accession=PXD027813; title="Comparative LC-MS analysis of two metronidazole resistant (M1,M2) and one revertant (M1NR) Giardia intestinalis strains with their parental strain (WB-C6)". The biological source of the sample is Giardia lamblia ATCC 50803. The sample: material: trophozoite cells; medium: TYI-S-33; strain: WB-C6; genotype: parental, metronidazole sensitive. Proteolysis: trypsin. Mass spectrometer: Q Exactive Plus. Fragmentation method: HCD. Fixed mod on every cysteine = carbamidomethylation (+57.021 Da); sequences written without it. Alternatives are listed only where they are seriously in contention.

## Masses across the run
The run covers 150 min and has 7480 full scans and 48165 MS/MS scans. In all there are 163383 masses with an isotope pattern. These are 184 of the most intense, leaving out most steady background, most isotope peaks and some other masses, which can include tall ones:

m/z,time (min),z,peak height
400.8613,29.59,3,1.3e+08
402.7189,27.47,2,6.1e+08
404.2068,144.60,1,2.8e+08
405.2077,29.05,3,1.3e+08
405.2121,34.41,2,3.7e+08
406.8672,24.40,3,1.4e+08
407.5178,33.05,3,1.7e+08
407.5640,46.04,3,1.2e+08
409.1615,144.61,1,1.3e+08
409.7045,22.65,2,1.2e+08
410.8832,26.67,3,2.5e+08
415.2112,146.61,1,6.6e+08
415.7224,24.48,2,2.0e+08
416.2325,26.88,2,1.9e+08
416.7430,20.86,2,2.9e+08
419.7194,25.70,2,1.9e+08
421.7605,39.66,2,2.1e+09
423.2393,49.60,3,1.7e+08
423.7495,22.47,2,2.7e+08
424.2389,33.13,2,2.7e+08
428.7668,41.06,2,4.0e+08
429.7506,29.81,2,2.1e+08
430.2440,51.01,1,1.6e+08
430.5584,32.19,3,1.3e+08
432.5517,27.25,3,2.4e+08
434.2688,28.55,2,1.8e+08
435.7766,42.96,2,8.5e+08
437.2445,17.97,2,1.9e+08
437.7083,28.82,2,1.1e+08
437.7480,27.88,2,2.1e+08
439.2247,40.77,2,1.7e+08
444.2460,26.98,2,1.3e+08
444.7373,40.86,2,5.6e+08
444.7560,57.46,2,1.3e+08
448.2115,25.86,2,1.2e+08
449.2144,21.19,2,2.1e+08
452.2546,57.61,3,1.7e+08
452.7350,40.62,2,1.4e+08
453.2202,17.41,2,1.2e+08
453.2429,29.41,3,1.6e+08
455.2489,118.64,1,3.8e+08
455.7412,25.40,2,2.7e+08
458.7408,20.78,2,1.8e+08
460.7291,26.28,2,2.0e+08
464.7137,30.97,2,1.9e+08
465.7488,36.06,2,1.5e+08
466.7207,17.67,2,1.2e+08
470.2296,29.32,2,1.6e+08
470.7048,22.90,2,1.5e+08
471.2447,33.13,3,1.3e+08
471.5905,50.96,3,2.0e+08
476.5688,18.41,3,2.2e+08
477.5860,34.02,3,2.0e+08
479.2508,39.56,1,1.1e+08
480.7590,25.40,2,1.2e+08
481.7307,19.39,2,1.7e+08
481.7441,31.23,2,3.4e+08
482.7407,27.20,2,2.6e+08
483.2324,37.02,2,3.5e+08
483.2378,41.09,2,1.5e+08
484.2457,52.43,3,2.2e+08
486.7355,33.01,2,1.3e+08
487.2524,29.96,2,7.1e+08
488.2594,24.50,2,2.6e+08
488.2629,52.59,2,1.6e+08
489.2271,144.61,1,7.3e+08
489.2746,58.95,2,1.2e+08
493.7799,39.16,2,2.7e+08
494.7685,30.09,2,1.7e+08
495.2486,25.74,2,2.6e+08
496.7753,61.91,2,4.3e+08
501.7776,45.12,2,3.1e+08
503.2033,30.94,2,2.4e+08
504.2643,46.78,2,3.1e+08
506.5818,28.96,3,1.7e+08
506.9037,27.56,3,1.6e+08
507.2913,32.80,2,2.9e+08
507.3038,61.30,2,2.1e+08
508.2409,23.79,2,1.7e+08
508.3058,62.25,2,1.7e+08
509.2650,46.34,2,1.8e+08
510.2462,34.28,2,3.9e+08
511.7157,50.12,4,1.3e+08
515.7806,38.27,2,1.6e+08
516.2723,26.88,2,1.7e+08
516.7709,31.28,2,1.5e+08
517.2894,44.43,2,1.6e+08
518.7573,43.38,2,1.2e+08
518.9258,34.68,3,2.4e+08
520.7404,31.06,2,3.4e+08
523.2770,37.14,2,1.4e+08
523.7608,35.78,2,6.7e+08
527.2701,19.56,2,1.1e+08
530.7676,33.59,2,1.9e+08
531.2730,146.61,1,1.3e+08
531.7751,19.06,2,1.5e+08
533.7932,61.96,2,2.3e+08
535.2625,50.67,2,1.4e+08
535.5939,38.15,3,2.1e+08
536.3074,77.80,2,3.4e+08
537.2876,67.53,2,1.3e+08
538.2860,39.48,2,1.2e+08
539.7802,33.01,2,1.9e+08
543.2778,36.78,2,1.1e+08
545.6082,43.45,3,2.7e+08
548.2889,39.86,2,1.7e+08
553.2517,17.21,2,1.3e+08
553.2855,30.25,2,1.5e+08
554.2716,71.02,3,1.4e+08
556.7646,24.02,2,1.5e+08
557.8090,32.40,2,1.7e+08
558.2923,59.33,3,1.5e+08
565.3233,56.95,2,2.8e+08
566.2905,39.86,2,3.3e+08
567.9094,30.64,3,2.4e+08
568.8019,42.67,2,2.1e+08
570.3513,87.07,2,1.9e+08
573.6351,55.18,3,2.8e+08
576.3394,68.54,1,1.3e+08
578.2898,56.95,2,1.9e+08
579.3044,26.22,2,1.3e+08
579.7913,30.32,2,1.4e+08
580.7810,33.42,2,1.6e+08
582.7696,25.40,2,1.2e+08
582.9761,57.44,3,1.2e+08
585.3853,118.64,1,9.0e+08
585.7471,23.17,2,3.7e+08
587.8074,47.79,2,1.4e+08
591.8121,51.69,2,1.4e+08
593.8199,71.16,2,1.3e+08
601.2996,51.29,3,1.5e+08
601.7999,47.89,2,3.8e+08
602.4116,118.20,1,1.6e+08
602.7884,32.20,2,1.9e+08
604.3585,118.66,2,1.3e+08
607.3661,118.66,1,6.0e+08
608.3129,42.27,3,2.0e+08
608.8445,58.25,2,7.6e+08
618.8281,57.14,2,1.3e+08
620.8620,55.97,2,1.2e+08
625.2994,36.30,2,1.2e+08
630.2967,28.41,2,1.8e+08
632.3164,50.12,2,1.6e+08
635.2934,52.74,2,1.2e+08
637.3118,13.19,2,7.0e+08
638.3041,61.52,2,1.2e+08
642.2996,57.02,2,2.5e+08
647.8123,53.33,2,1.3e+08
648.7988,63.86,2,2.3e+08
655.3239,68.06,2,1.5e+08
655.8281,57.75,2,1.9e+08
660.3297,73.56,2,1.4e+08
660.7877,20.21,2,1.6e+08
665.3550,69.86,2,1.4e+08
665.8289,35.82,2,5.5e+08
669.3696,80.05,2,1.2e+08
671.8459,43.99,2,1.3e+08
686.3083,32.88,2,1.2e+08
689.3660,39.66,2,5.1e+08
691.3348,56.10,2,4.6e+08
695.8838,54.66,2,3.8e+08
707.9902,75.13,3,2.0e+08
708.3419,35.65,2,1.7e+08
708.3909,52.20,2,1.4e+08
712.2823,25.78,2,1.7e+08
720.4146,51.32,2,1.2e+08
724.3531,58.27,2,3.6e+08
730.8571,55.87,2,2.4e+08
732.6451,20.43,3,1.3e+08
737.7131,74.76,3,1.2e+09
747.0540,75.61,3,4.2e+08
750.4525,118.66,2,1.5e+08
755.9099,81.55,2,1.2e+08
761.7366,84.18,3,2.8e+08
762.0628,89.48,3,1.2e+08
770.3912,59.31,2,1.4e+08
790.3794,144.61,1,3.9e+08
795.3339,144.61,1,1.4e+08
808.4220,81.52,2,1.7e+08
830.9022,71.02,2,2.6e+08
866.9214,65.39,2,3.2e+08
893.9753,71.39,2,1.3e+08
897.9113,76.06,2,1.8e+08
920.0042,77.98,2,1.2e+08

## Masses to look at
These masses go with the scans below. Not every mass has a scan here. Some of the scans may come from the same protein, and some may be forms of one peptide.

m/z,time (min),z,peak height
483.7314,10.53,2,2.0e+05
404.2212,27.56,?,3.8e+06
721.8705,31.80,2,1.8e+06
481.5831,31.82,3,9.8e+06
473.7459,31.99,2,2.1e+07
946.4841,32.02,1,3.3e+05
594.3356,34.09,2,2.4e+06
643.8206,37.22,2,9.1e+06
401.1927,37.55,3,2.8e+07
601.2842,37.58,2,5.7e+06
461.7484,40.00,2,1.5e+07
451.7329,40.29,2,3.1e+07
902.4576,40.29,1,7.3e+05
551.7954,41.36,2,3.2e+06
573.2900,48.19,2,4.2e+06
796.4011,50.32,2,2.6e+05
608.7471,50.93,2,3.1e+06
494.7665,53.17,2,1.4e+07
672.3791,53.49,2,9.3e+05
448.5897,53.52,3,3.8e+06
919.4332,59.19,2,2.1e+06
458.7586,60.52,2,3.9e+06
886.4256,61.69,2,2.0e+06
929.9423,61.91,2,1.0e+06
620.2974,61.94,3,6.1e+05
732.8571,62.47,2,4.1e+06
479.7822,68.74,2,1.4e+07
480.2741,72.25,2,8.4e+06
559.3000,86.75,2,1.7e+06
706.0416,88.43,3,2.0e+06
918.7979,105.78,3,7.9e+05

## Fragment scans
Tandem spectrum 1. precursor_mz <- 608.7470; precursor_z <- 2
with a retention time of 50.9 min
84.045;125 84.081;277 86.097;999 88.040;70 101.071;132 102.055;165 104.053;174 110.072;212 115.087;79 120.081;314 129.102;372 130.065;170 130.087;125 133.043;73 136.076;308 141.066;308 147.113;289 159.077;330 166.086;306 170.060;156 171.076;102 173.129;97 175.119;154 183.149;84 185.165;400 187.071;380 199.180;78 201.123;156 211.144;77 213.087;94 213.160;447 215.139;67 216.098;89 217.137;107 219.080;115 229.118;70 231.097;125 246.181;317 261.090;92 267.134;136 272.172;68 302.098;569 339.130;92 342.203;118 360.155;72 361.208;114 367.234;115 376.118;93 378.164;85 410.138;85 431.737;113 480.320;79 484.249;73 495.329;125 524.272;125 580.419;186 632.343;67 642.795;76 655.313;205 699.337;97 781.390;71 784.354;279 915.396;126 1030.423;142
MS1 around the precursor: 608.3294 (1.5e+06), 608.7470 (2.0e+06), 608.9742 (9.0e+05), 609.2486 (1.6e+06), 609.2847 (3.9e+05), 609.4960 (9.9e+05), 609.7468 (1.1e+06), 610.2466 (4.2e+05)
Assignments: 147.113 = y1; 246.181 = y2; 361.208 = y3; 524.272 = y4; 655.313 = y5; 784.354 = y6; 915.396 = y7; 1030.423 = y8; 187.071 = b2; 302.098 = b3; 129.102 = y1-H2O; 130.087 = y1-NH3; 159.077 = a2; 376.118 = internal DME; 378.164 = internal YDV; 410.138 = internal MYD; 84.045 = Imm-E-H2O; 84.081 = Imm-K-NH3; 88.040 = Imm-D; 102.055 = Imm-E; 104.053 = Imm-M; 136.076 = Imm-Y
Best match: ADDMEMYDVK
Confidence: 0.99
Source protein: Coiled-coil protein (GL50803_009515, A8BNH0)

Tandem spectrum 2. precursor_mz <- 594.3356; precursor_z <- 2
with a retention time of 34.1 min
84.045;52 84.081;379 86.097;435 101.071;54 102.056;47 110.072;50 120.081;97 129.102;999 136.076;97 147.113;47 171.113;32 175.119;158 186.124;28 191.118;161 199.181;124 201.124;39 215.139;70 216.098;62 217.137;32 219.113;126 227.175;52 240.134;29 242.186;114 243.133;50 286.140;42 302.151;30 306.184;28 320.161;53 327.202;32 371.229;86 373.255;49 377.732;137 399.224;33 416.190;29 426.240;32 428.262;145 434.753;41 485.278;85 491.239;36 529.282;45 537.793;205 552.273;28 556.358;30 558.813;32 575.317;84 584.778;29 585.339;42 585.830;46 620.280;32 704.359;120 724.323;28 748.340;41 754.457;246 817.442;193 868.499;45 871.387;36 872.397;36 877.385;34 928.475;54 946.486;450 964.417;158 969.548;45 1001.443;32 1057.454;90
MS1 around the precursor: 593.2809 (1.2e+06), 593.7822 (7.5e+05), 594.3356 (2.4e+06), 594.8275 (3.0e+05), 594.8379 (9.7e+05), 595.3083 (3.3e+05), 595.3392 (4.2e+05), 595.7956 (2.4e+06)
Assignments: 175.119 = y1; 373.255 = y3; 575.317 = y5; 704.359 = y6; 817.442 = y7; 946.486 = y8; 537.793 = y9^2; 242.186 = b2; 371.229 = b3; 928.475 = y8-H2O; 529.282 = y9-NH3^2; 84.045 = Imm-E-H2O; 84.081 = Imm-K-NH3; 86.097 = Imm-L/I; 102.056 = Imm-E
Best match: IKELESDVVR
Confidence: 0.99
Source protein: Coiled-coil protein (GL50803_009515, A8BNH0)

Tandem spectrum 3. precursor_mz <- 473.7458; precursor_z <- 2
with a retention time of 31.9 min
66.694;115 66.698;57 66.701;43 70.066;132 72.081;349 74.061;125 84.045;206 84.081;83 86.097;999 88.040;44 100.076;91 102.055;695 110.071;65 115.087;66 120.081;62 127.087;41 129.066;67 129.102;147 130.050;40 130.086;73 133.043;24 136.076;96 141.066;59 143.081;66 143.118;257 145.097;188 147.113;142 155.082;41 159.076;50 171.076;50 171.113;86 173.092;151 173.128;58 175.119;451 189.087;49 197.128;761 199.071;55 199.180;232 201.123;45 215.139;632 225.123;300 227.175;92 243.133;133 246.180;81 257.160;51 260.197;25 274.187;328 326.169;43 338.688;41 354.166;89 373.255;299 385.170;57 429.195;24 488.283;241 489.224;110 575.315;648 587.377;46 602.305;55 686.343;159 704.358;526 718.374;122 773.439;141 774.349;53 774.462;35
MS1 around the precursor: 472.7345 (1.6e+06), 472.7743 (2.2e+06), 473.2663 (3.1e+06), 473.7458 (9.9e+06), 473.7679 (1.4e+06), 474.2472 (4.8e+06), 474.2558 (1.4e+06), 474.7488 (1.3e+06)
Relative to scan 2, the neutral mass is about 241.18 Da lighter. Shared peaks include scan 2's y1, y3, y5 and y6.
Assignments: 175.119 = y1; 274.187 = y2; 373.255 = y3; 488.283 = y4; 575.315 = y5; 704.358 = y6; 243.133 = b2; 257.160 = y2-NH3; 686.343 = y6-H2O; 225.123 = b2-H2O; 354.166 = b3-H2O; 102.055 = a1; 215.139 = a2; 72.081 = Imm-V; 84.045 = Imm-E-H2O; 86.097 = Imm-L/I; 88.040 = Imm-D
Best match: ELESDVVR
Confidence: 0.99
Source protein: Coiled-coil protein (GL50803_009515, A8BNH0)

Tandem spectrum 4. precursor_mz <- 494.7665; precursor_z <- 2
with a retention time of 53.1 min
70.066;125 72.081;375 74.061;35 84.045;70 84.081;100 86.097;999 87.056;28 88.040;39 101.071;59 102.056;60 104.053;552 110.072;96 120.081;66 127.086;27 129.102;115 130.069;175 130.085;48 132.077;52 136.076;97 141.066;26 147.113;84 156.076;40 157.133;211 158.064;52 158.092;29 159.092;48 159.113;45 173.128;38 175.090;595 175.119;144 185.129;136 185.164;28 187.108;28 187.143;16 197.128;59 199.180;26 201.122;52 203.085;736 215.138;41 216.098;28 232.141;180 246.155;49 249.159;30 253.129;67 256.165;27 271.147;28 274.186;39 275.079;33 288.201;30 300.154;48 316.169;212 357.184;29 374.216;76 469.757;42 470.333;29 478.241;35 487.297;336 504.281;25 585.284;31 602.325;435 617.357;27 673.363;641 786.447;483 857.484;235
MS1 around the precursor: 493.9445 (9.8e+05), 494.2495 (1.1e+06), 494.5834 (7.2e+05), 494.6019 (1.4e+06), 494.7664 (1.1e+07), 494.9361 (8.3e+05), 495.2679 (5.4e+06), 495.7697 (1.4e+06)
Assignments: 175.119 = y1; 246.155 = y2; 374.216 = y3; 487.297 = y4; 602.325 = y5; 673.363 = y6; 786.447 = y7; 857.484 = y8; 203.085 = b2; 316.169 = b3; 158.092 = y1-NH3; 357.184 = y3-NH3; 175.090 = a2; 157.133 = internal AL-CO; 185.129 = internal AL; 256.165 = internal ALA; 300.154 = internal LAD; 84.045 = Imm-Q-NH3; 86.097 = Imm-L/I; 88.040 = Imm-D; 101.071 = Imm-Q; 104.053 = Imm-M
Best match: MALADLQAR
Confidence: 0.99
Source protein: Coiled-coil protein (GL50803_009515, A8BNH0)

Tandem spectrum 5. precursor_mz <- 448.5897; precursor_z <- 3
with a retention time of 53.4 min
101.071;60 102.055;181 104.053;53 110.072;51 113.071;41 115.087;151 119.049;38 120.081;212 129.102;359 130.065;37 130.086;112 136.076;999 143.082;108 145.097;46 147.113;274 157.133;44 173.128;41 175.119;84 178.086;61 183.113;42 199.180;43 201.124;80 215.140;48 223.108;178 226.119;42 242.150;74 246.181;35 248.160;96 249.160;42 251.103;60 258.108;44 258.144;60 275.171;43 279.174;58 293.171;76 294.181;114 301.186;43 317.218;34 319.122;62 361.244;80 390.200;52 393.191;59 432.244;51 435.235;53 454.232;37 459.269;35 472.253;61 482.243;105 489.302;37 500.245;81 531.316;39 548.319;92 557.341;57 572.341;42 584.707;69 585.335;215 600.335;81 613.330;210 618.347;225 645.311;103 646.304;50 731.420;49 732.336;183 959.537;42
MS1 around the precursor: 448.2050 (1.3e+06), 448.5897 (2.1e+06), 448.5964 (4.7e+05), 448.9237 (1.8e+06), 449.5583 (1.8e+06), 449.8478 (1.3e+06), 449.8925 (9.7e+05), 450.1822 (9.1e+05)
Assignments: 147.113 = y1; 248.160 = y2; 361.244 = y3; 489.302 = y4; 618.347 = y5; 959.537 = y8; 143.082 = b2; 500.245 = b5; 613.330 = b6; 129.102 = y1-H2O; 130.086 = y1-NH3; 600.335 = y5-H2O; 115.087 = a2; 472.253 = a5; 585.335 = a6; 101.071 = Imm-Q; 102.055 = Imm-E
Best match: AANKDLIEQLTK
Confidence: 0.99
Source protein: Coiled-coil protein (GL50803_009515, A8BNH0)

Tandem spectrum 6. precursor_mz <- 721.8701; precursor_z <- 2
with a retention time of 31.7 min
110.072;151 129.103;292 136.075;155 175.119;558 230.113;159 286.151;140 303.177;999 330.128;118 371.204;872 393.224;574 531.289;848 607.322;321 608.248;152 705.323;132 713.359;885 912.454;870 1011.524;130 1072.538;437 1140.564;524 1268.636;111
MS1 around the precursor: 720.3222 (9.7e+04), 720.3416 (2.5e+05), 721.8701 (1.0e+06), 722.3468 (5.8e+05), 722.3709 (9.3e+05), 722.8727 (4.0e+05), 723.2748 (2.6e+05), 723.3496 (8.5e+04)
Assignments: 175.119 = y1; 303.177 = y2; 531.289 = y4; 1072.538 = y9; 371.204 = b3; 912.454 = b8; 1011.524 = b9; 1140.564 = b10; 286.151 = y2-NH3; 713.359 = parent-NH3^2
Best match: RVDQLNADVEQR
Confidence: 0.90
Source protein: Coiled-coil protein (GL50803_009515, A8BNH0)

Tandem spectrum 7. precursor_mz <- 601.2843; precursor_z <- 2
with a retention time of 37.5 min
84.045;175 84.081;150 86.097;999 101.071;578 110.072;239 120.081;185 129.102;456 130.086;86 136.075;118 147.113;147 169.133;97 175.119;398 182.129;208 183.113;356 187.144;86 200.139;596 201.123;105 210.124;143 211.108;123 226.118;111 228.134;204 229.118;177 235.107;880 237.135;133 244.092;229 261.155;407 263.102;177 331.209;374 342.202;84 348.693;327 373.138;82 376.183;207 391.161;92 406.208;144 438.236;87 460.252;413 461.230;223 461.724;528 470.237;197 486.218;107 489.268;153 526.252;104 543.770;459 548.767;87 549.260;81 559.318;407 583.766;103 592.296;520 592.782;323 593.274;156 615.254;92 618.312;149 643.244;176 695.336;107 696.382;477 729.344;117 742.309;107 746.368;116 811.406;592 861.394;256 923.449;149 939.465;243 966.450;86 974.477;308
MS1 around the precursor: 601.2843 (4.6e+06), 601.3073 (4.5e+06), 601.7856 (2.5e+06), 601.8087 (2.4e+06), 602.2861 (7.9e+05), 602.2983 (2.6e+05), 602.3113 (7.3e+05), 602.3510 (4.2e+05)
Assignments: 175.119 = y1; 331.209 = y3; 460.252 = y4; 559.318 = y5; 696.382 = y6; 348.693 = y6^2; 811.406 = y7; 406.208 = y7^2; 939.465 = y8; 470.237 = y8^2; 543.770 = y9^2; 263.102 = b2; 391.161 = b3; 643.244 = b5; 742.309 = b6; 461.230 = y8-H2O^2; 461.724 = y8-NH3^2; 235.107 = a2; 615.254 = a5; 201.123 = internal VE-CO; 211.108 = internal VE-H2O; 229.118 = internal VE; 237.135 = internal HV; 244.092 = internal QD; 84.045 = Imm-E-H2O; 101.071 = Imm-Q; 110.072 = Imm-H; 120.081 = Imm-F
Best match: DFQDHVEGVR
Confidence: 0.99
Source protein: Coiled-coil protein (GL50803_009515, A8BNH0)

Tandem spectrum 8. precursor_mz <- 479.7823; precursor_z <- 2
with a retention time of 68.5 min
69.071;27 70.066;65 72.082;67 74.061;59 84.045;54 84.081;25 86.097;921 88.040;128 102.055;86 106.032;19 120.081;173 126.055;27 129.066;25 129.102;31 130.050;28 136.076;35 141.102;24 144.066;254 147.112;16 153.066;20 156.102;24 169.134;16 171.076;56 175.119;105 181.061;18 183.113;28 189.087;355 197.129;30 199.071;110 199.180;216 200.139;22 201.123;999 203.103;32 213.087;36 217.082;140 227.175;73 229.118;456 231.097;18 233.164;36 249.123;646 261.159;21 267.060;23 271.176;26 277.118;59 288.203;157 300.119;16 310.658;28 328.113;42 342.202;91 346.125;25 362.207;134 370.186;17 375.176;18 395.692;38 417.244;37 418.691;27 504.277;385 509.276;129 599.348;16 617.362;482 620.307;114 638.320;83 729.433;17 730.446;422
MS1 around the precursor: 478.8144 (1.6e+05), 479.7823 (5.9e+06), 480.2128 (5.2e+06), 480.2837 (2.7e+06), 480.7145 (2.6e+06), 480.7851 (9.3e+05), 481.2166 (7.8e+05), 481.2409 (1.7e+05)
Assignments: 175.119 = y1; 288.203 = y2; 417.244 = y3; 504.277 = y4; 617.362 = y5; 730.446 = y6; 229.118 = b2; 342.202 = b3; 271.176 = y2-NH3; 599.348 = y5-H2O; 88.040 = a1; 201.123 = a2; 189.087 = internal SE-CO; 199.071 = internal SE-H2O; 199.180 = internal II-CO; 217.082 = internal SE; 227.175 = internal II; 84.045 = Imm-E-H2O; 86.097 = Imm-L/I; 102.055 = Imm-E
Best match: DIIISELR
Confidence: 0.98
Source protein: Coiled-coil protein (GL50803_009515, A8BNH0)

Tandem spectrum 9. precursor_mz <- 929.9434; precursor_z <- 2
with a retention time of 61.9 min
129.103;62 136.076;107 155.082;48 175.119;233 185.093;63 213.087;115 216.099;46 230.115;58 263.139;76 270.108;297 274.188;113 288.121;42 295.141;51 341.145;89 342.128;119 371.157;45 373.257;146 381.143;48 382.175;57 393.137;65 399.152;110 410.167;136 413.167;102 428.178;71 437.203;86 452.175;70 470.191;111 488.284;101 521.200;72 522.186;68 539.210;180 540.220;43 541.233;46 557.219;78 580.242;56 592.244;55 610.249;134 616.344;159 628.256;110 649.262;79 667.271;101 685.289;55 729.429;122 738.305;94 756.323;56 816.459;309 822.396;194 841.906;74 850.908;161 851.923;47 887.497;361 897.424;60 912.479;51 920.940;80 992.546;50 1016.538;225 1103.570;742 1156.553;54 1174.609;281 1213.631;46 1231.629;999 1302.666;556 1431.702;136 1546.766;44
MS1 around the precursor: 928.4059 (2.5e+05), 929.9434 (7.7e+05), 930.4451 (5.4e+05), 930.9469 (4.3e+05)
Assignments: 175.119 = y1; 274.188 = y2; 373.257 = y3; 488.284 = y4; 616.344 = y5; 729.429 = y6; 816.459 = y7; 887.497 = y8; 1016.538 = y9; 1103.570 = y10; 1174.609 = y11; 1231.629 = y12; 1302.666 = y13; 1431.702 = y14; 822.396 = y16^2; 850.908 = y17^2; 216.099 = b3; 428.178 = b5; 557.219 = b6; 628.256 = b7; 756.323 = b9; 841.906 = y17-H2O^2; 295.141 = b4-H2O; 410.167 = b5-H2O; 539.210 = b6-H2O; 610.249 = b7-H2O; 667.271 = b8-H2O; 738.305 = b9-H2O; 920.940 = parent-H2O^2; 155.082 = internal GP; 185.093 = internal PD-CO; 213.087 = internal PD; 270.108 = internal GPD; 288.121 = internal ASE; 341.145 = internal AGPD; 342.128 = internal PDE; 399.152 = internal GPDE; 413.167 = internal PDEA; 470.191 = internal PDEAG
Best match: SAGPDEAGASEASLQDVVR
Confidence: 0.99
Source protein: Coiled-coil protein (GL50803_009515, A8BNH0)

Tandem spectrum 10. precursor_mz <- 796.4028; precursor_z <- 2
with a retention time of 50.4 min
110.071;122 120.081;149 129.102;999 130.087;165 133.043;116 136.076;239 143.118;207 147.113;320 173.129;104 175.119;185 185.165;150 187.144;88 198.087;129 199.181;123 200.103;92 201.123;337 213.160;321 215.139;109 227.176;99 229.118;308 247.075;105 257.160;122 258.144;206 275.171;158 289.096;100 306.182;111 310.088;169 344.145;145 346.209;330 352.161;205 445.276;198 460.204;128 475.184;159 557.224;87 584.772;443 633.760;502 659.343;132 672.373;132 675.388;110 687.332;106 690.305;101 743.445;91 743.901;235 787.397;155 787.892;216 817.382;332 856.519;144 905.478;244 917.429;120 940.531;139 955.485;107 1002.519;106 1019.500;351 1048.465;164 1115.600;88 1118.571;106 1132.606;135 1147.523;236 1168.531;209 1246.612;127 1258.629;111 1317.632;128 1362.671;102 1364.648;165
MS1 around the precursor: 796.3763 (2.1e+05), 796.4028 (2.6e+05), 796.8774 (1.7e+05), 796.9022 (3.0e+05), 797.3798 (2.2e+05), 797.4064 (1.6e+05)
Assignments: 147.113 = y1; 275.171 = y2; 346.209 = y3; 445.276 = y4; 675.388 = y6; 905.478 = y8; 1132.606 = y10; 1362.671 = y12; 460.204 = b4; 687.332 = b6; 917.429 = b8; 1048.465 = b9; 1147.523 = b10; 1246.612 = b11; 1317.632 = b12; 129.102 = y1-H2O; 130.087 = y1-NH3; 257.160 = y2-H2O; 258.144 = y2-NH3; 557.224 = b5-NH3; 787.397 = parent-H2O^2; 787.892 = parent-NH3^2
Best match: KTDDNITEMVVAQK
Confidence: 0.99
Source protein: Coiled-coil protein (GL50803_009515, A8BNH0)

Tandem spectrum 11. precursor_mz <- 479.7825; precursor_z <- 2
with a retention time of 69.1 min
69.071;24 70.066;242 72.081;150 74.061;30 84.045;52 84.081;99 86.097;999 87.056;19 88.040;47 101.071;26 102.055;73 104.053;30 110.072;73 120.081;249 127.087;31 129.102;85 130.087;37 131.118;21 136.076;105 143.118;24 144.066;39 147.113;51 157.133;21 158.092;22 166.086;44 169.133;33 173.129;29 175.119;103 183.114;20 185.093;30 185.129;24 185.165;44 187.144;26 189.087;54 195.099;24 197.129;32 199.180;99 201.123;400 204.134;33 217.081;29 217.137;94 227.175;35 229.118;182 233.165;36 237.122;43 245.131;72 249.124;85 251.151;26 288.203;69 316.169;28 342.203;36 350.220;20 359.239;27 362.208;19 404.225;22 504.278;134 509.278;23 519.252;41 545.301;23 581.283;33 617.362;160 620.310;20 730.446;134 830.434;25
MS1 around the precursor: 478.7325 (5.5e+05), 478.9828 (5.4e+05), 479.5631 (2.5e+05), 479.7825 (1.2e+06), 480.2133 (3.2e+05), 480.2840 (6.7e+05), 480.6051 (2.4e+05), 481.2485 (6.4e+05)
The same precursor as scan 8. The peaks in common include scan 8's b2, b3, y1, y2, y4, y5 and y6.
Assignments: 175.119 = y1; 288.203 = y2; 504.278 = y4; 617.362 = y5; 730.446 = y6; 229.118 = b2; 342.203 = b3; 158.092 = y1-NH3; 88.040 = a1; 201.123 = a2; 189.087 = internal SE-CO; 199.180 = internal II-CO; 217.081 = internal SE; 227.175 = internal II; 84.045 = Imm-E-H2O; 86.097 = Imm-L/I; 102.055 = Imm-E
Best match: DIIISELR
Confidence: 0.95
Source protein: Coiled-coil protein (GL50803_009515, A8BNH0)

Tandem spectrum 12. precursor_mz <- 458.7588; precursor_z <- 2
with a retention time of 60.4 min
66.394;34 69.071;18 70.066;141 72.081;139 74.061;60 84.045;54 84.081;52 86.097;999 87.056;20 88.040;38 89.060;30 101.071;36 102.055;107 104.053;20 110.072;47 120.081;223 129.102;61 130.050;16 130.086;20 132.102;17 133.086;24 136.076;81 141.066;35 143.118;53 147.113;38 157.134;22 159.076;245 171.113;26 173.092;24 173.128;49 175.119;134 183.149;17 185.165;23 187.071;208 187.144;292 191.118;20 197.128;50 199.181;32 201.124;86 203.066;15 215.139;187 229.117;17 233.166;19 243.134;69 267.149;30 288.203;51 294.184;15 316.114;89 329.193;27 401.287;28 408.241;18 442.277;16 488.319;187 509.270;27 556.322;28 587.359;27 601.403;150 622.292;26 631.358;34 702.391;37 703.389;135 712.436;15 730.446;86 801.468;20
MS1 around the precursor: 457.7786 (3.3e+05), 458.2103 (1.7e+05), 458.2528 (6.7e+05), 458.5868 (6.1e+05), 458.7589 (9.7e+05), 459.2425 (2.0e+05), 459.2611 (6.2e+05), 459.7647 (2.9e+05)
Assignments: 175.119 = y1; 288.203 = y2; 401.287 = y3; 488.319 = y4; 601.403 = y5; 730.446 = y6; 187.071 = b2; 316.114 = b3; 712.436 = y6-H2O; 88.040 = a1; 159.076 = a2; 173.128 = internal IS-CO; 201.124 = internal IS; 215.139 = internal EI-CO; 243.134 = internal EI; 84.045 = Imm-E-H2O; 86.097 = Imm-L/I; 102.055 = Imm-E
Best match: DAEISLLR
Confidence: 0.98
Source protein: Coiled-coil protein (GL50803_009515, A8BNH0)

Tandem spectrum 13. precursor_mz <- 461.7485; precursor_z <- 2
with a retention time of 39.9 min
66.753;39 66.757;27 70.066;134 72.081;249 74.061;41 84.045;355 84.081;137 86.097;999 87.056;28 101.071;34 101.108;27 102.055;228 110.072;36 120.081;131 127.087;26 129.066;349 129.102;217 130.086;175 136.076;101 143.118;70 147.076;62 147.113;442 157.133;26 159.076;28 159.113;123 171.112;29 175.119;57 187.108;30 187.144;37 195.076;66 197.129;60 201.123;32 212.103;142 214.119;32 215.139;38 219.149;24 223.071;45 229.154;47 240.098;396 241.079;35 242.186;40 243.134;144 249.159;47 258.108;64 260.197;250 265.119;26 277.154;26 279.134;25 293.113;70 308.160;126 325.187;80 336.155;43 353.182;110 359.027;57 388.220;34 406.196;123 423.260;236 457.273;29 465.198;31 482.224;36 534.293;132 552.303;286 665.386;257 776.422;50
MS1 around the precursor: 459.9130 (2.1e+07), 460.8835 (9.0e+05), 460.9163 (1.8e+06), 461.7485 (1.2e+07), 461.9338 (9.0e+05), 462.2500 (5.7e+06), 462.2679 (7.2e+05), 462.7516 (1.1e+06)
Assignments: 147.113 = y1; 260.197 = y2; 423.260 = y3; 552.303 = y4; 665.386 = y5; 258.108 = b2; 129.102 = y1-H2O; 130.086 = y1-NH3; 242.186 = y2-H2O; 534.293 = y4-H2O; 776.422 = y6-NH3; 388.220 = y6-H2O^2; 240.098 = b2-H2O; 241.079 = b2-NH3; 353.182 = b3-H2O; 482.224 = b4-H2O; 102.055 = a1; 215.139 = internal IE-CO; 243.134 = internal IE; 249.159 = internal YL-CO; 265.119 = internal EY-CO; 277.154 = internal YL; 293.113 = internal EY; 406.196 = internal IEY; 84.045 = Imm-E-H2O; 84.081 = Imm-K-NH3; 86.097 = Imm-L/I; 101.071 = Imm-Q; 101.108 = Imm-K; 136.076 = Imm-Y
Best match: EQIEYLK
Confidence: 0.95
Source protein: Coiled-coil protein (GL50803_009515, A8BNH0)

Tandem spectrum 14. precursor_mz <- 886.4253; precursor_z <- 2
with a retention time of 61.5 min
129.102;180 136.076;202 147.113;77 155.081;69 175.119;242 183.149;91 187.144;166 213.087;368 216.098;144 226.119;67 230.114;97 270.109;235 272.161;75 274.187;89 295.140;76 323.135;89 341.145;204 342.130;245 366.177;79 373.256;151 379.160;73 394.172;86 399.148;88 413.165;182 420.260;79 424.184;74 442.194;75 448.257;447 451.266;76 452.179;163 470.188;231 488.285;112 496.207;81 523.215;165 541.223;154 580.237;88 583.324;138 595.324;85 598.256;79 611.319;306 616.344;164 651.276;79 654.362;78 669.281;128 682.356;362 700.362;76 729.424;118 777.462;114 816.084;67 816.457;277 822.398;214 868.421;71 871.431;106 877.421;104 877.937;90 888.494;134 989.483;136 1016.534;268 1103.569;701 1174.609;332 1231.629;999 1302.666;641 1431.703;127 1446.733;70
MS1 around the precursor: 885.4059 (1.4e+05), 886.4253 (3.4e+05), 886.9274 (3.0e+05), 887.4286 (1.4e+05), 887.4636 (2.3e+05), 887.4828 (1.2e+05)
Relative to scan 9, the neutral mass is about 87.04 Da lighter. Shared peaks include that scan's y7, y9, y10, y11, y12, y13, y14 and y16^2. Moved by the same mass: scan 9's b5 to 341.145 (b4 here), b6 to 470.188 (b5 here), b7 to 541.223 (b6 here), b9 to 669.281 (b8 here).
Assignments: 175.119 = y1; 274.187 = y2; 373.256 = y3; 488.285 = y4; 616.344 = y5; 729.424 = y6; 816.457 = y7; 1016.534 = y9; 1103.569 = y10; 1174.609 = y11; 1231.629 = y12; 1302.666 = y13; 1431.703 = y14; 822.398 = y16^2; 226.119 = b3; 341.145 = b4; 470.188 = b5; 541.223 = b6; 669.281 = b8; 323.135 = b4-H2O; 452.179 = b5-H2O; 523.215 = b6-H2O; 580.237 = b7-H2O; 651.276 = b8-H2O; 442.194 = a5; 877.421 = parent-H2O^2; 155.081 = internal GP; 213.087 = internal PD; 216.098 = internal GAS; 270.109 = internal GPD; 272.161 = internal ASL; 342.130 = internal PDE; 399.148 = internal GPDE; 413.165 = internal PDEA
Best match: AGPDEAGASEASLQDVVR
Confidence: 0.99
Source protein: Coiled-coil protein (GL50803_009515, A8BNH0)

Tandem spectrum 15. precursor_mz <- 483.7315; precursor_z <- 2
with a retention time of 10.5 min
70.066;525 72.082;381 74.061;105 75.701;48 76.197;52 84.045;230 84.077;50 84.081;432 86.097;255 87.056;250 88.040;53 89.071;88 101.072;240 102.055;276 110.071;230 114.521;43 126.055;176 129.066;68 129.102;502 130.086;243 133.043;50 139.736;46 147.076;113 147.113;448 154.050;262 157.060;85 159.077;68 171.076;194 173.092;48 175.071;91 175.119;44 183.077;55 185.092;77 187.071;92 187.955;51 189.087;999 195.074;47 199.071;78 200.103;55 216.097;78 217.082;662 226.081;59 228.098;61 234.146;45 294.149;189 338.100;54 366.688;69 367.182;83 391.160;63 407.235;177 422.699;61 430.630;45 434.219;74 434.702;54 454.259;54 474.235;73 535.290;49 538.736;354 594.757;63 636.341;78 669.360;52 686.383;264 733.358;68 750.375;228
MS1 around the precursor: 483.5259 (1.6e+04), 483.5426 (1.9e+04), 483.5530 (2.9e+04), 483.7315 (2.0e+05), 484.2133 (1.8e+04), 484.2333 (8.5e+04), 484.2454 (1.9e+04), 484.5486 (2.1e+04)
Assignments: 147.113 = y1; 294.149 = y2; 407.235 = y3; 535.290 = y4; 636.341 = y5; 750.375 = y6; 217.082 = b2; 129.102 = y1-H2O; 130.086 = y1-NH3; 686.383 = y6-CH4SO; 733.358 = y6-NH3; 366.688 = y6-H2O^2; 367.182 = y6-NH3^2; 199.071 = b2-H2O; 189.087 = a2; 74.061 = Imm-T; 84.045 = Imm-E-H2O; 84.081 = Imm-K-NH3; 86.097 = Imm-L/I; 87.056 = Imm-N; 101.072 = Imm-Q; 102.055 = Imm-E
Best match: SENTQLM(+15.99)K
Confidence: 0.99
Source protein: Coiled-coil protein (GL50803_009515, A8BNH0)

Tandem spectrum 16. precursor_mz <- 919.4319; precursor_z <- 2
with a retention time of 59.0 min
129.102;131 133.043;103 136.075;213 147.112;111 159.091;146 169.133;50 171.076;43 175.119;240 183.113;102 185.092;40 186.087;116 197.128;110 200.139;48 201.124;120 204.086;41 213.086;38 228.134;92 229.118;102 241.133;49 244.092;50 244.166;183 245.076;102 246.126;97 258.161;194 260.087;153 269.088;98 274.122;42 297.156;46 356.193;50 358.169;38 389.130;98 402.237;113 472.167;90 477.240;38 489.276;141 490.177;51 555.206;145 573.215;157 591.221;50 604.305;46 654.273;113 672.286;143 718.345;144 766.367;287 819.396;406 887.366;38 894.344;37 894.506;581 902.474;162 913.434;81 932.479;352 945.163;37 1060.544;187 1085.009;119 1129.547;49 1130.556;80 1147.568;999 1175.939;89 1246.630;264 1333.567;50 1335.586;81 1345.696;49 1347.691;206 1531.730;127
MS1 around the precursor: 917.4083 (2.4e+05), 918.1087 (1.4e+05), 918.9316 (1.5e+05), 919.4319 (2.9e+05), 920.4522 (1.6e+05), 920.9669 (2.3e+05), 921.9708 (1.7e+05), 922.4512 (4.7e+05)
Assignments: 175.119 = y1; 489.276 = y4; 604.305 = y5; 718.345 = y6; 819.396 = y7; 932.479 = y8; 1060.544 = y9; 1147.568 = y10; 1246.630 = y11; 1347.691 = y12; 260.087 = b3; 389.130 = b4; 490.177 = b5; 591.221 = b6; 1129.547 = y10-H2O; 472.167 = b5-H2O; 573.215 = b6-H2O; 672.286 = b7-H2O; 887.366 = b9-H2O; 183.113 = internal TV-H2O; 200.139 = internal NL-CO; 201.124 = internal TV; 228.134 = internal NL; 245.076 = internal DE; 1130.556 = y10-H2O+i
Best match: SGDETTVSQLTNDSNLR at M+1
Confidence: 0.99
Source protein: Coiled-coil protein (GL50803_009515, A8BNH0)

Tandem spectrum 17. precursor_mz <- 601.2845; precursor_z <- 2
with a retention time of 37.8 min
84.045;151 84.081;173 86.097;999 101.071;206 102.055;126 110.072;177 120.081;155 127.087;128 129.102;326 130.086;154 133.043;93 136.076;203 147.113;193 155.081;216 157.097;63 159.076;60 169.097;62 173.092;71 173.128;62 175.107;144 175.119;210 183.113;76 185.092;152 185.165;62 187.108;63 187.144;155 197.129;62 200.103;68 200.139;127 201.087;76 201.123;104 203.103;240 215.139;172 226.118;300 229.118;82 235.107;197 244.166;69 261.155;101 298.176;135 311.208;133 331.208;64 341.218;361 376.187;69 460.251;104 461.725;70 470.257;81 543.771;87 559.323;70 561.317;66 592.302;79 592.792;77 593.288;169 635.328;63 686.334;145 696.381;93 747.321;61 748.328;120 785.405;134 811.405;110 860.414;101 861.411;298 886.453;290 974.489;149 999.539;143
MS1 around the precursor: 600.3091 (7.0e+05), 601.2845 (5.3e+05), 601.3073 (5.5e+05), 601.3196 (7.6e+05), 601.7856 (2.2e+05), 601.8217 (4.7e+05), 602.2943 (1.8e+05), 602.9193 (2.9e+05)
Same precursor as scan 7 and at about the same time. Recurring here: scan 7's y1, y3, y4, y5, y6, y7 and y9^2.
Assignments: 175.119 = y1; 331.208 = y3; 460.251 = y4; 559.323 = y5; 696.381 = y6; 811.405 = y7; 543.771 = y9^2; 461.725 = y8-NH3^2; 235.107 = a2; 84.045 = Imm-E-H2O; 101.071 = Imm-Q; 102.055 = Imm-E; 110.072 = Imm-H; 120.081 = Imm-F
Best match: DFQDHVEGVR
Confidence: 0.90
Source protein: Coiled-coil protein (GL50803_009515, A8BNH0)

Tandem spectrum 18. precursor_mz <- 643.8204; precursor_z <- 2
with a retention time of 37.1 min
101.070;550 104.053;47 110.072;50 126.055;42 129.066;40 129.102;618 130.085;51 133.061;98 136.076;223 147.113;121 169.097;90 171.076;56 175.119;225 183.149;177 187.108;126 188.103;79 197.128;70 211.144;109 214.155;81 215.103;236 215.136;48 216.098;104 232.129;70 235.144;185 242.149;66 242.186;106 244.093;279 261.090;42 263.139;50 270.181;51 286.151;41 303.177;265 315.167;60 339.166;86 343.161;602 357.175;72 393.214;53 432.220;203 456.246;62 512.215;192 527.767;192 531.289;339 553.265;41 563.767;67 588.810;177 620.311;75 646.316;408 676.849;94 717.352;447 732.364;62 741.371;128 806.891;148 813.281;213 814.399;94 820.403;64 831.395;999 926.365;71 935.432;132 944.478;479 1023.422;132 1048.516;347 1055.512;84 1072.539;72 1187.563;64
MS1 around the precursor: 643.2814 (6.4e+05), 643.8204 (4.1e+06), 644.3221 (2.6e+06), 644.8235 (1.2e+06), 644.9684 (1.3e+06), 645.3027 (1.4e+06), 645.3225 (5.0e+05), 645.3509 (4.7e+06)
Compared with scan 6, the neutral mass is about 156.10 Da lighter. The peaks in common include scan 6's y1, y2, y4 and y9. Moved by the same mass: scan 6's b3 to 215.103 (b2 here).
Assignments: 175.119 = y1; 303.177 = y2; 432.220 = y3; 531.289 = y4; 646.316 = y5; 717.352 = y6; 831.395 = y7; 944.478 = y8; 1072.539 = y9; 1187.563 = y10; 215.103 = b2; 343.161 = b3; 456.246 = b4; 286.151 = y2-NH3; 1055.512 = y9-NH3; 527.767 = y9-H2O^2; 553.265 = b5-NH3; 187.108 = a2; 315.167 = a3; 214.155 = internal QL-CO; 216.098 = internal DQ-CO; 242.149 = internal QL; 244.093 = internal DQ; 357.175 = internal DQL; 101.070 = Imm-Q
Best match: VDQLNADVEQR
Confidence: 0.99
Source protein: Coiled-coil protein (GL50803_009515, A8BNH0)

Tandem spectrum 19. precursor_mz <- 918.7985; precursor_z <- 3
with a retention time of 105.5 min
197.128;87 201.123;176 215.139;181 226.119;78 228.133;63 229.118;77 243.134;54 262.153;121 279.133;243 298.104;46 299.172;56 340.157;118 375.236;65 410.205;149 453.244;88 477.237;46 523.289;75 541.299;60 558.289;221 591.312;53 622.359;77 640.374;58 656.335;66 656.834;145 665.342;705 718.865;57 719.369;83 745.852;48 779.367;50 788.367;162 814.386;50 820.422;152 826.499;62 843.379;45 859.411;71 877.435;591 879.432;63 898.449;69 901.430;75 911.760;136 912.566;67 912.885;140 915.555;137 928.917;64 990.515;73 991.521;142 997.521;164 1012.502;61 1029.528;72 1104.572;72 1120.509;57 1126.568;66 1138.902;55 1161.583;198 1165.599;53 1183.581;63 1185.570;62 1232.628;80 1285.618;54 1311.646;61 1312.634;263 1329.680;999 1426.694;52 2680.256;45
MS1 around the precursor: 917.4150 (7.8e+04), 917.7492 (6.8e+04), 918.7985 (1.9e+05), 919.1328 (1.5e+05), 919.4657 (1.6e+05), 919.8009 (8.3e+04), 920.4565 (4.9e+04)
Assignments: 262.153 = y2; 375.236 = y3; 591.312 = y5; 719.369 = y6; 820.422 = y7; 877.435 = y8; 990.515 = y9; 1104.572 = y10; 1161.583 = y11; 1232.628 = y12; 1329.680 = y13; 665.342 = y13^2; 879.432 = y17^2; 243.134 = b2; 541.299 = b5; 640.374 = b6; 898.449 = b8; 997.521 = b9; 1126.568 = b10; 1183.581 = b11; 1312.634 = b12; 859.411 = y8-H2O; 1311.646 = y13-H2O; 656.335 = y13-H2O^2; 656.834 = y13-NH3^2; 410.205 = b4-H2O; 523.289 = b5-H2O; 622.359 = b6-H2O; 215.139 = a2; 201.123 = internal IS; 226.119 = internal PAG; 228.133 = internal NL; 229.118 = internal VE; 299.172 = internal LQG; 453.244 = internal PAGNL
Best match: ELQGLVEEVEGEIPAGNLGTQTDISR
Confidence: 0.99
Source protein: Coiled-coil protein (GL50803_009515, A8BNH0)

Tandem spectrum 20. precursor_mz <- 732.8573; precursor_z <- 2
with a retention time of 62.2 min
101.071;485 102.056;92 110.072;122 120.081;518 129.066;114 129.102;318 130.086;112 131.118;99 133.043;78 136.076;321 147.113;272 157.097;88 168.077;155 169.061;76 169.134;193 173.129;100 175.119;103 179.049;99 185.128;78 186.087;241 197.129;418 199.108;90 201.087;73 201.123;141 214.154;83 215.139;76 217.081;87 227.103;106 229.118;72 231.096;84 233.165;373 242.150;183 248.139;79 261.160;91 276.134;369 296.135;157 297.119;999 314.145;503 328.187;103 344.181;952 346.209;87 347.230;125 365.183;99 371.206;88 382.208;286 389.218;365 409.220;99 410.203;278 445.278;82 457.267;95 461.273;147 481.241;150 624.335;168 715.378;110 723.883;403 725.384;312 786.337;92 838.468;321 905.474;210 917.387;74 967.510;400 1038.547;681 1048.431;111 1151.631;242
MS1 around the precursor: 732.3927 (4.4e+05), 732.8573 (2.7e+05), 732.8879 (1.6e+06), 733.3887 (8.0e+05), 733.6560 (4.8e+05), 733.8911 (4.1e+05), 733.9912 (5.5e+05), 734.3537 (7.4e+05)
Assignments: 147.113 = y1; 346.209 = y3; 445.278 = y4; 905.474 = y8; 217.081 = b2; 129.102 = y1-H2O; 130.086 = y1-NH3; 101.071 = Imm-Q; 102.056 = Imm-E
Best match: TDDNITEMVVAQK at M+1
Confidence: 0.75
Source protein: Coiled-coil protein (GL50803_009515, A8BNH0), if the peptide is right

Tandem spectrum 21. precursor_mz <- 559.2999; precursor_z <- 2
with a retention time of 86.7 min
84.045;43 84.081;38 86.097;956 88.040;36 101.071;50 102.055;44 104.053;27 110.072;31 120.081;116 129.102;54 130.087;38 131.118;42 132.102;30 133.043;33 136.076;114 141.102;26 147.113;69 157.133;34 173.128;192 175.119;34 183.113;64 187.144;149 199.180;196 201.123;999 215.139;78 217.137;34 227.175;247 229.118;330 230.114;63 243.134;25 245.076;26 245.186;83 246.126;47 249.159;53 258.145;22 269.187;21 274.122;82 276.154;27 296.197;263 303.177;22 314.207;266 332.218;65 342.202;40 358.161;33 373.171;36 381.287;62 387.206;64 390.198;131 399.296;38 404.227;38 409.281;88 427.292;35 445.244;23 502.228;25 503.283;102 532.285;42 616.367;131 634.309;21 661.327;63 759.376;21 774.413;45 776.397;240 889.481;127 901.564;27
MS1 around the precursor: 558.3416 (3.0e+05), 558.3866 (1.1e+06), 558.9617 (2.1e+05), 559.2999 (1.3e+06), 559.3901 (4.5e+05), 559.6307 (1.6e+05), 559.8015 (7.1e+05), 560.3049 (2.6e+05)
Assignments: 147.113 = y1; 276.154 = y2; 390.198 = y3; 503.283 = y4; 616.367 = y5; 776.397 = y6; 889.481 = y7; 445.244 = y7^2; 229.118 = b2; 342.202 = b3; 502.228 = b4; 129.102 = y1-H2O; 130.087 = y1-NH3; 258.145 = y2-H2O; 373.171 = y3-NH3; 759.376 = y6-NH3; 88.040 = a1; 201.123 = a2; 314.207 = a3; 199.180 = internal LL-CO; 227.175 = internal LL; 246.126 = internal LC-CO; 274.122 = internal LC; 387.206 = internal LLC; 84.045 = Imm-E-H2O; 84.081 = Imm-K-NH3; 86.097 = Imm-L/I; 102.055 = Imm-E; 133.043 = Imm-C(cam)
Best match: DLLCLLNEK
Confidence: 0.99
Source protein: Coiled-coil protein (GL50803_009515, A8BNH0)

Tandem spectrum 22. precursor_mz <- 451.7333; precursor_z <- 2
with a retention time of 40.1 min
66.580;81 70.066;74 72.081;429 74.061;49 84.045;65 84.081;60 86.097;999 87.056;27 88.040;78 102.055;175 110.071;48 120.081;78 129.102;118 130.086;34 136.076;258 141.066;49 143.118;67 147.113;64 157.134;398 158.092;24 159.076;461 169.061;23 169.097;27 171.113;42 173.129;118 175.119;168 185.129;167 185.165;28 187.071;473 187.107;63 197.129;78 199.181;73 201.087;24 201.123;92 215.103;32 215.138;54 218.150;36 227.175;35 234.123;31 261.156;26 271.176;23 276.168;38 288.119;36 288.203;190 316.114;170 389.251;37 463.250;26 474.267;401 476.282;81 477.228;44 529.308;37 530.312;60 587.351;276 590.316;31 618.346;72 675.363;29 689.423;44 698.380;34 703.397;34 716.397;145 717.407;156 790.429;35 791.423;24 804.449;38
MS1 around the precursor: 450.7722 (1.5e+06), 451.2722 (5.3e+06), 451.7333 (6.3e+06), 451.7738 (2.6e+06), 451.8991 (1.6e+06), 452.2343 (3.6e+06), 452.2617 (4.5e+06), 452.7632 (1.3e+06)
Assignments: 175.119 = y1; 288.203 = y2; 474.267 = y4; 587.351 = y5; 716.397 = y6; 187.071 = b2; 316.114 = b3; 158.092 = y1-NH3; 271.176 = y2-NH3; 698.380 = y6-H2O; 169.061 = b2-H2O; 88.040 = a1; 159.076 = a2; 288.119 = a3; 143.118 = internal IG-CO; 171.113 = internal IG; 201.087 = internal AE; 84.045 = Imm-E-H2O; 86.097 = Imm-L/I; 102.055 = Imm-E
Best match: DAEIGELR
Confidence: 0.98
Source protein: Coiled-coil protein (GL50803_009515, A8BNH0)

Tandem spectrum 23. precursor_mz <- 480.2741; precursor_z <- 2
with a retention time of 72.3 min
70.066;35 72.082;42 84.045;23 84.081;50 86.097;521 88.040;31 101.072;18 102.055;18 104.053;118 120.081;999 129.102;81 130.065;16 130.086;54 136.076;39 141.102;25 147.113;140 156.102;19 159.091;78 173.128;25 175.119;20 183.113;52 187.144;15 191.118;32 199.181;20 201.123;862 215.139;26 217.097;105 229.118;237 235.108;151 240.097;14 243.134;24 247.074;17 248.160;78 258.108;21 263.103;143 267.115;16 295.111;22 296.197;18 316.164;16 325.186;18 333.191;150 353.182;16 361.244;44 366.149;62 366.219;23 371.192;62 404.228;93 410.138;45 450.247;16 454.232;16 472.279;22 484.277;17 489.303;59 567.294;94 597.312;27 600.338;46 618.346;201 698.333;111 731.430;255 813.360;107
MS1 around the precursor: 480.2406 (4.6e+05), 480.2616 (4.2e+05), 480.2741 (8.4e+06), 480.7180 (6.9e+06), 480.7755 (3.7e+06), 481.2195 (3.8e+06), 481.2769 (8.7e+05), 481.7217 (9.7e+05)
Relative to scan 5, the neutral mass is about 384.21 Da lighter. Recurring here: that scan's y1, y2, y3, y4 and y5. Moved by the same mass: scan 5's b6 to 229.118 (b2 here).
Assignments: 147.113 = y1; 248.160 = y2; 361.244 = y3; 489.303 = y4; 618.346 = y5; 731.430 = y6; 366.219 = y6^2; 229.118 = b2; 129.102 = y1-H2O; 130.086 = y1-NH3; 472.279 = y4-NH3; 600.338 = y5-H2O; 88.040 = a1; 201.123 = a2; 187.144 = internal LT-CO; 215.139 = internal LT; 240.097 = internal EQ-H2O; 243.134 = internal IE; 258.108 = internal EQ; 353.182 = internal IEQ-H2O; 371.192 = internal IEQ; 484.277 = internal LIEQ; 84.045 = Imm-E-H2O; 84.081 = Imm-K-NH3; 86.097 = Imm-L/I; 101.072 = Imm-Q; 102.055 = Imm-E
Best match: DLIEQLTK
Confidence: 0.99
Source protein: Coiled-coil protein (GL50803_009515, A8BNH0)
Likely co-fragmented peptide: FDMYAWK, charge 2, m/z 480.72; its peaks: 263.103 = b2; 333.191 = y2; 404.228 = y3; 567.294 = y4; 698.333 = y5; 813.360 = y6

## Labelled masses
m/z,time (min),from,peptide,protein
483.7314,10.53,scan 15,SENTQLM(+15.99)K,Coiled-coil protein (A8BNH0)
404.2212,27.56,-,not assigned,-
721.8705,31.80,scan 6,RVDQLNADVEQR,Coiled-coil protein (A8BNH0)
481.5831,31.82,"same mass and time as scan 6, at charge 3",RVDQLNADVEQR,Coiled-coil protein (A8BNH0)
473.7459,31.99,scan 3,ELESDVVR,Coiled-coil protein (A8BNH0)
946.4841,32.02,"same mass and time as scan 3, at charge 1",ELESDVVR,Coiled-coil protein (A8BNH0)
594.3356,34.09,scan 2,IKELESDVVR,Coiled-coil protein (A8BNH0)
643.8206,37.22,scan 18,VDQLNADVEQR,Coiled-coil protein (A8BNH0)
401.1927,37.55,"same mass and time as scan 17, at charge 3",DFQDHVEGVR,Coiled-coil protein (A8BNH0)
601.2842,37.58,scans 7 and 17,DFQDHVEGVR,Coiled-coil protein (A8BNH0)
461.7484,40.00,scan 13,EQIEYLK,Coiled-coil protein (A8BNH0)
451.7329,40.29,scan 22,DAEIGELR,Coiled-coil protein (A8BNH0)
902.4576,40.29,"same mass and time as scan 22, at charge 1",DAEIGELR,Coiled-coil protein (A8BNH0)
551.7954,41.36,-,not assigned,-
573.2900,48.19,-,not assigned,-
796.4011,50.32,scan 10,KTDDNITEMVVAQK,Coiled-coil protein (A8BNH0)
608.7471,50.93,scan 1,ADDMEMYDVK,Coiled-coil protein (A8BNH0)
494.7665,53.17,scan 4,MALADLQAR,Coiled-coil protein (A8BNH0)
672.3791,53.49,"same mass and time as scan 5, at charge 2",AANKDLIEQLTK,Coiled-coil protein (A8BNH0)
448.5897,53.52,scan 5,AANKDLIEQLTK,Coiled-coil protein (A8BNH0)
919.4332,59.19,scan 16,SGDETTVSQLTNDSNLR at M+1,Coiled-coil protein (A8BNH0)
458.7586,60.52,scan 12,DAEISLLR,Coiled-coil protein (A8BNH0)
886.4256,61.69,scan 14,AGPDEAGASEASLQDVVR,Coiled-coil protein (A8BNH0)
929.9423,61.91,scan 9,SAGPDEAGASEASLQDVVR,Coiled-coil protein (A8BNH0)
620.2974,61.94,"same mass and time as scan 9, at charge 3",SAGPDEAGASEASLQDVVR,Coiled-coil protein (A8BNH0)
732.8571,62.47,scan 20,TDDNITEMVVAQK at M+1 (uncertain),"Coiled-coil protein (A8BNH0), if the peptide is right"
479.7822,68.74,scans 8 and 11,DIIISELR,Coiled-coil protein (A8BNH0)
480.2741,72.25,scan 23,DLIEQLTK,Coiled-coil protein (A8BNH0)
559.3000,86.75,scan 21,DLLCLLNEK,Coiled-coil protein (A8BNH0)
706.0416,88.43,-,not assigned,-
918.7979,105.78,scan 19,ELQGLVEEVEGEIPAGNLGTQTDISR,Coiled-coil protein (A8BNH0)

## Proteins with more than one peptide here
- Scans 1, 2, 3, 4, 5, 6, 7, 8, 9, 10, 11, 12, 13, 14, 15, 16, 17, 18, 19, 21, 22 and 23: 20 peptides of Coiled-coil protein (GL50803_009515, A8BNH0). These scans cover residues 661-672, 674-695, 698-707, 724-740, 753-771, 781-788, 812-830, 851-876, 939-956, 1001-1007, 1084-1091, 1102-1110 and 1113-1124 of its 1374 residues. Scan 20 may belong here too.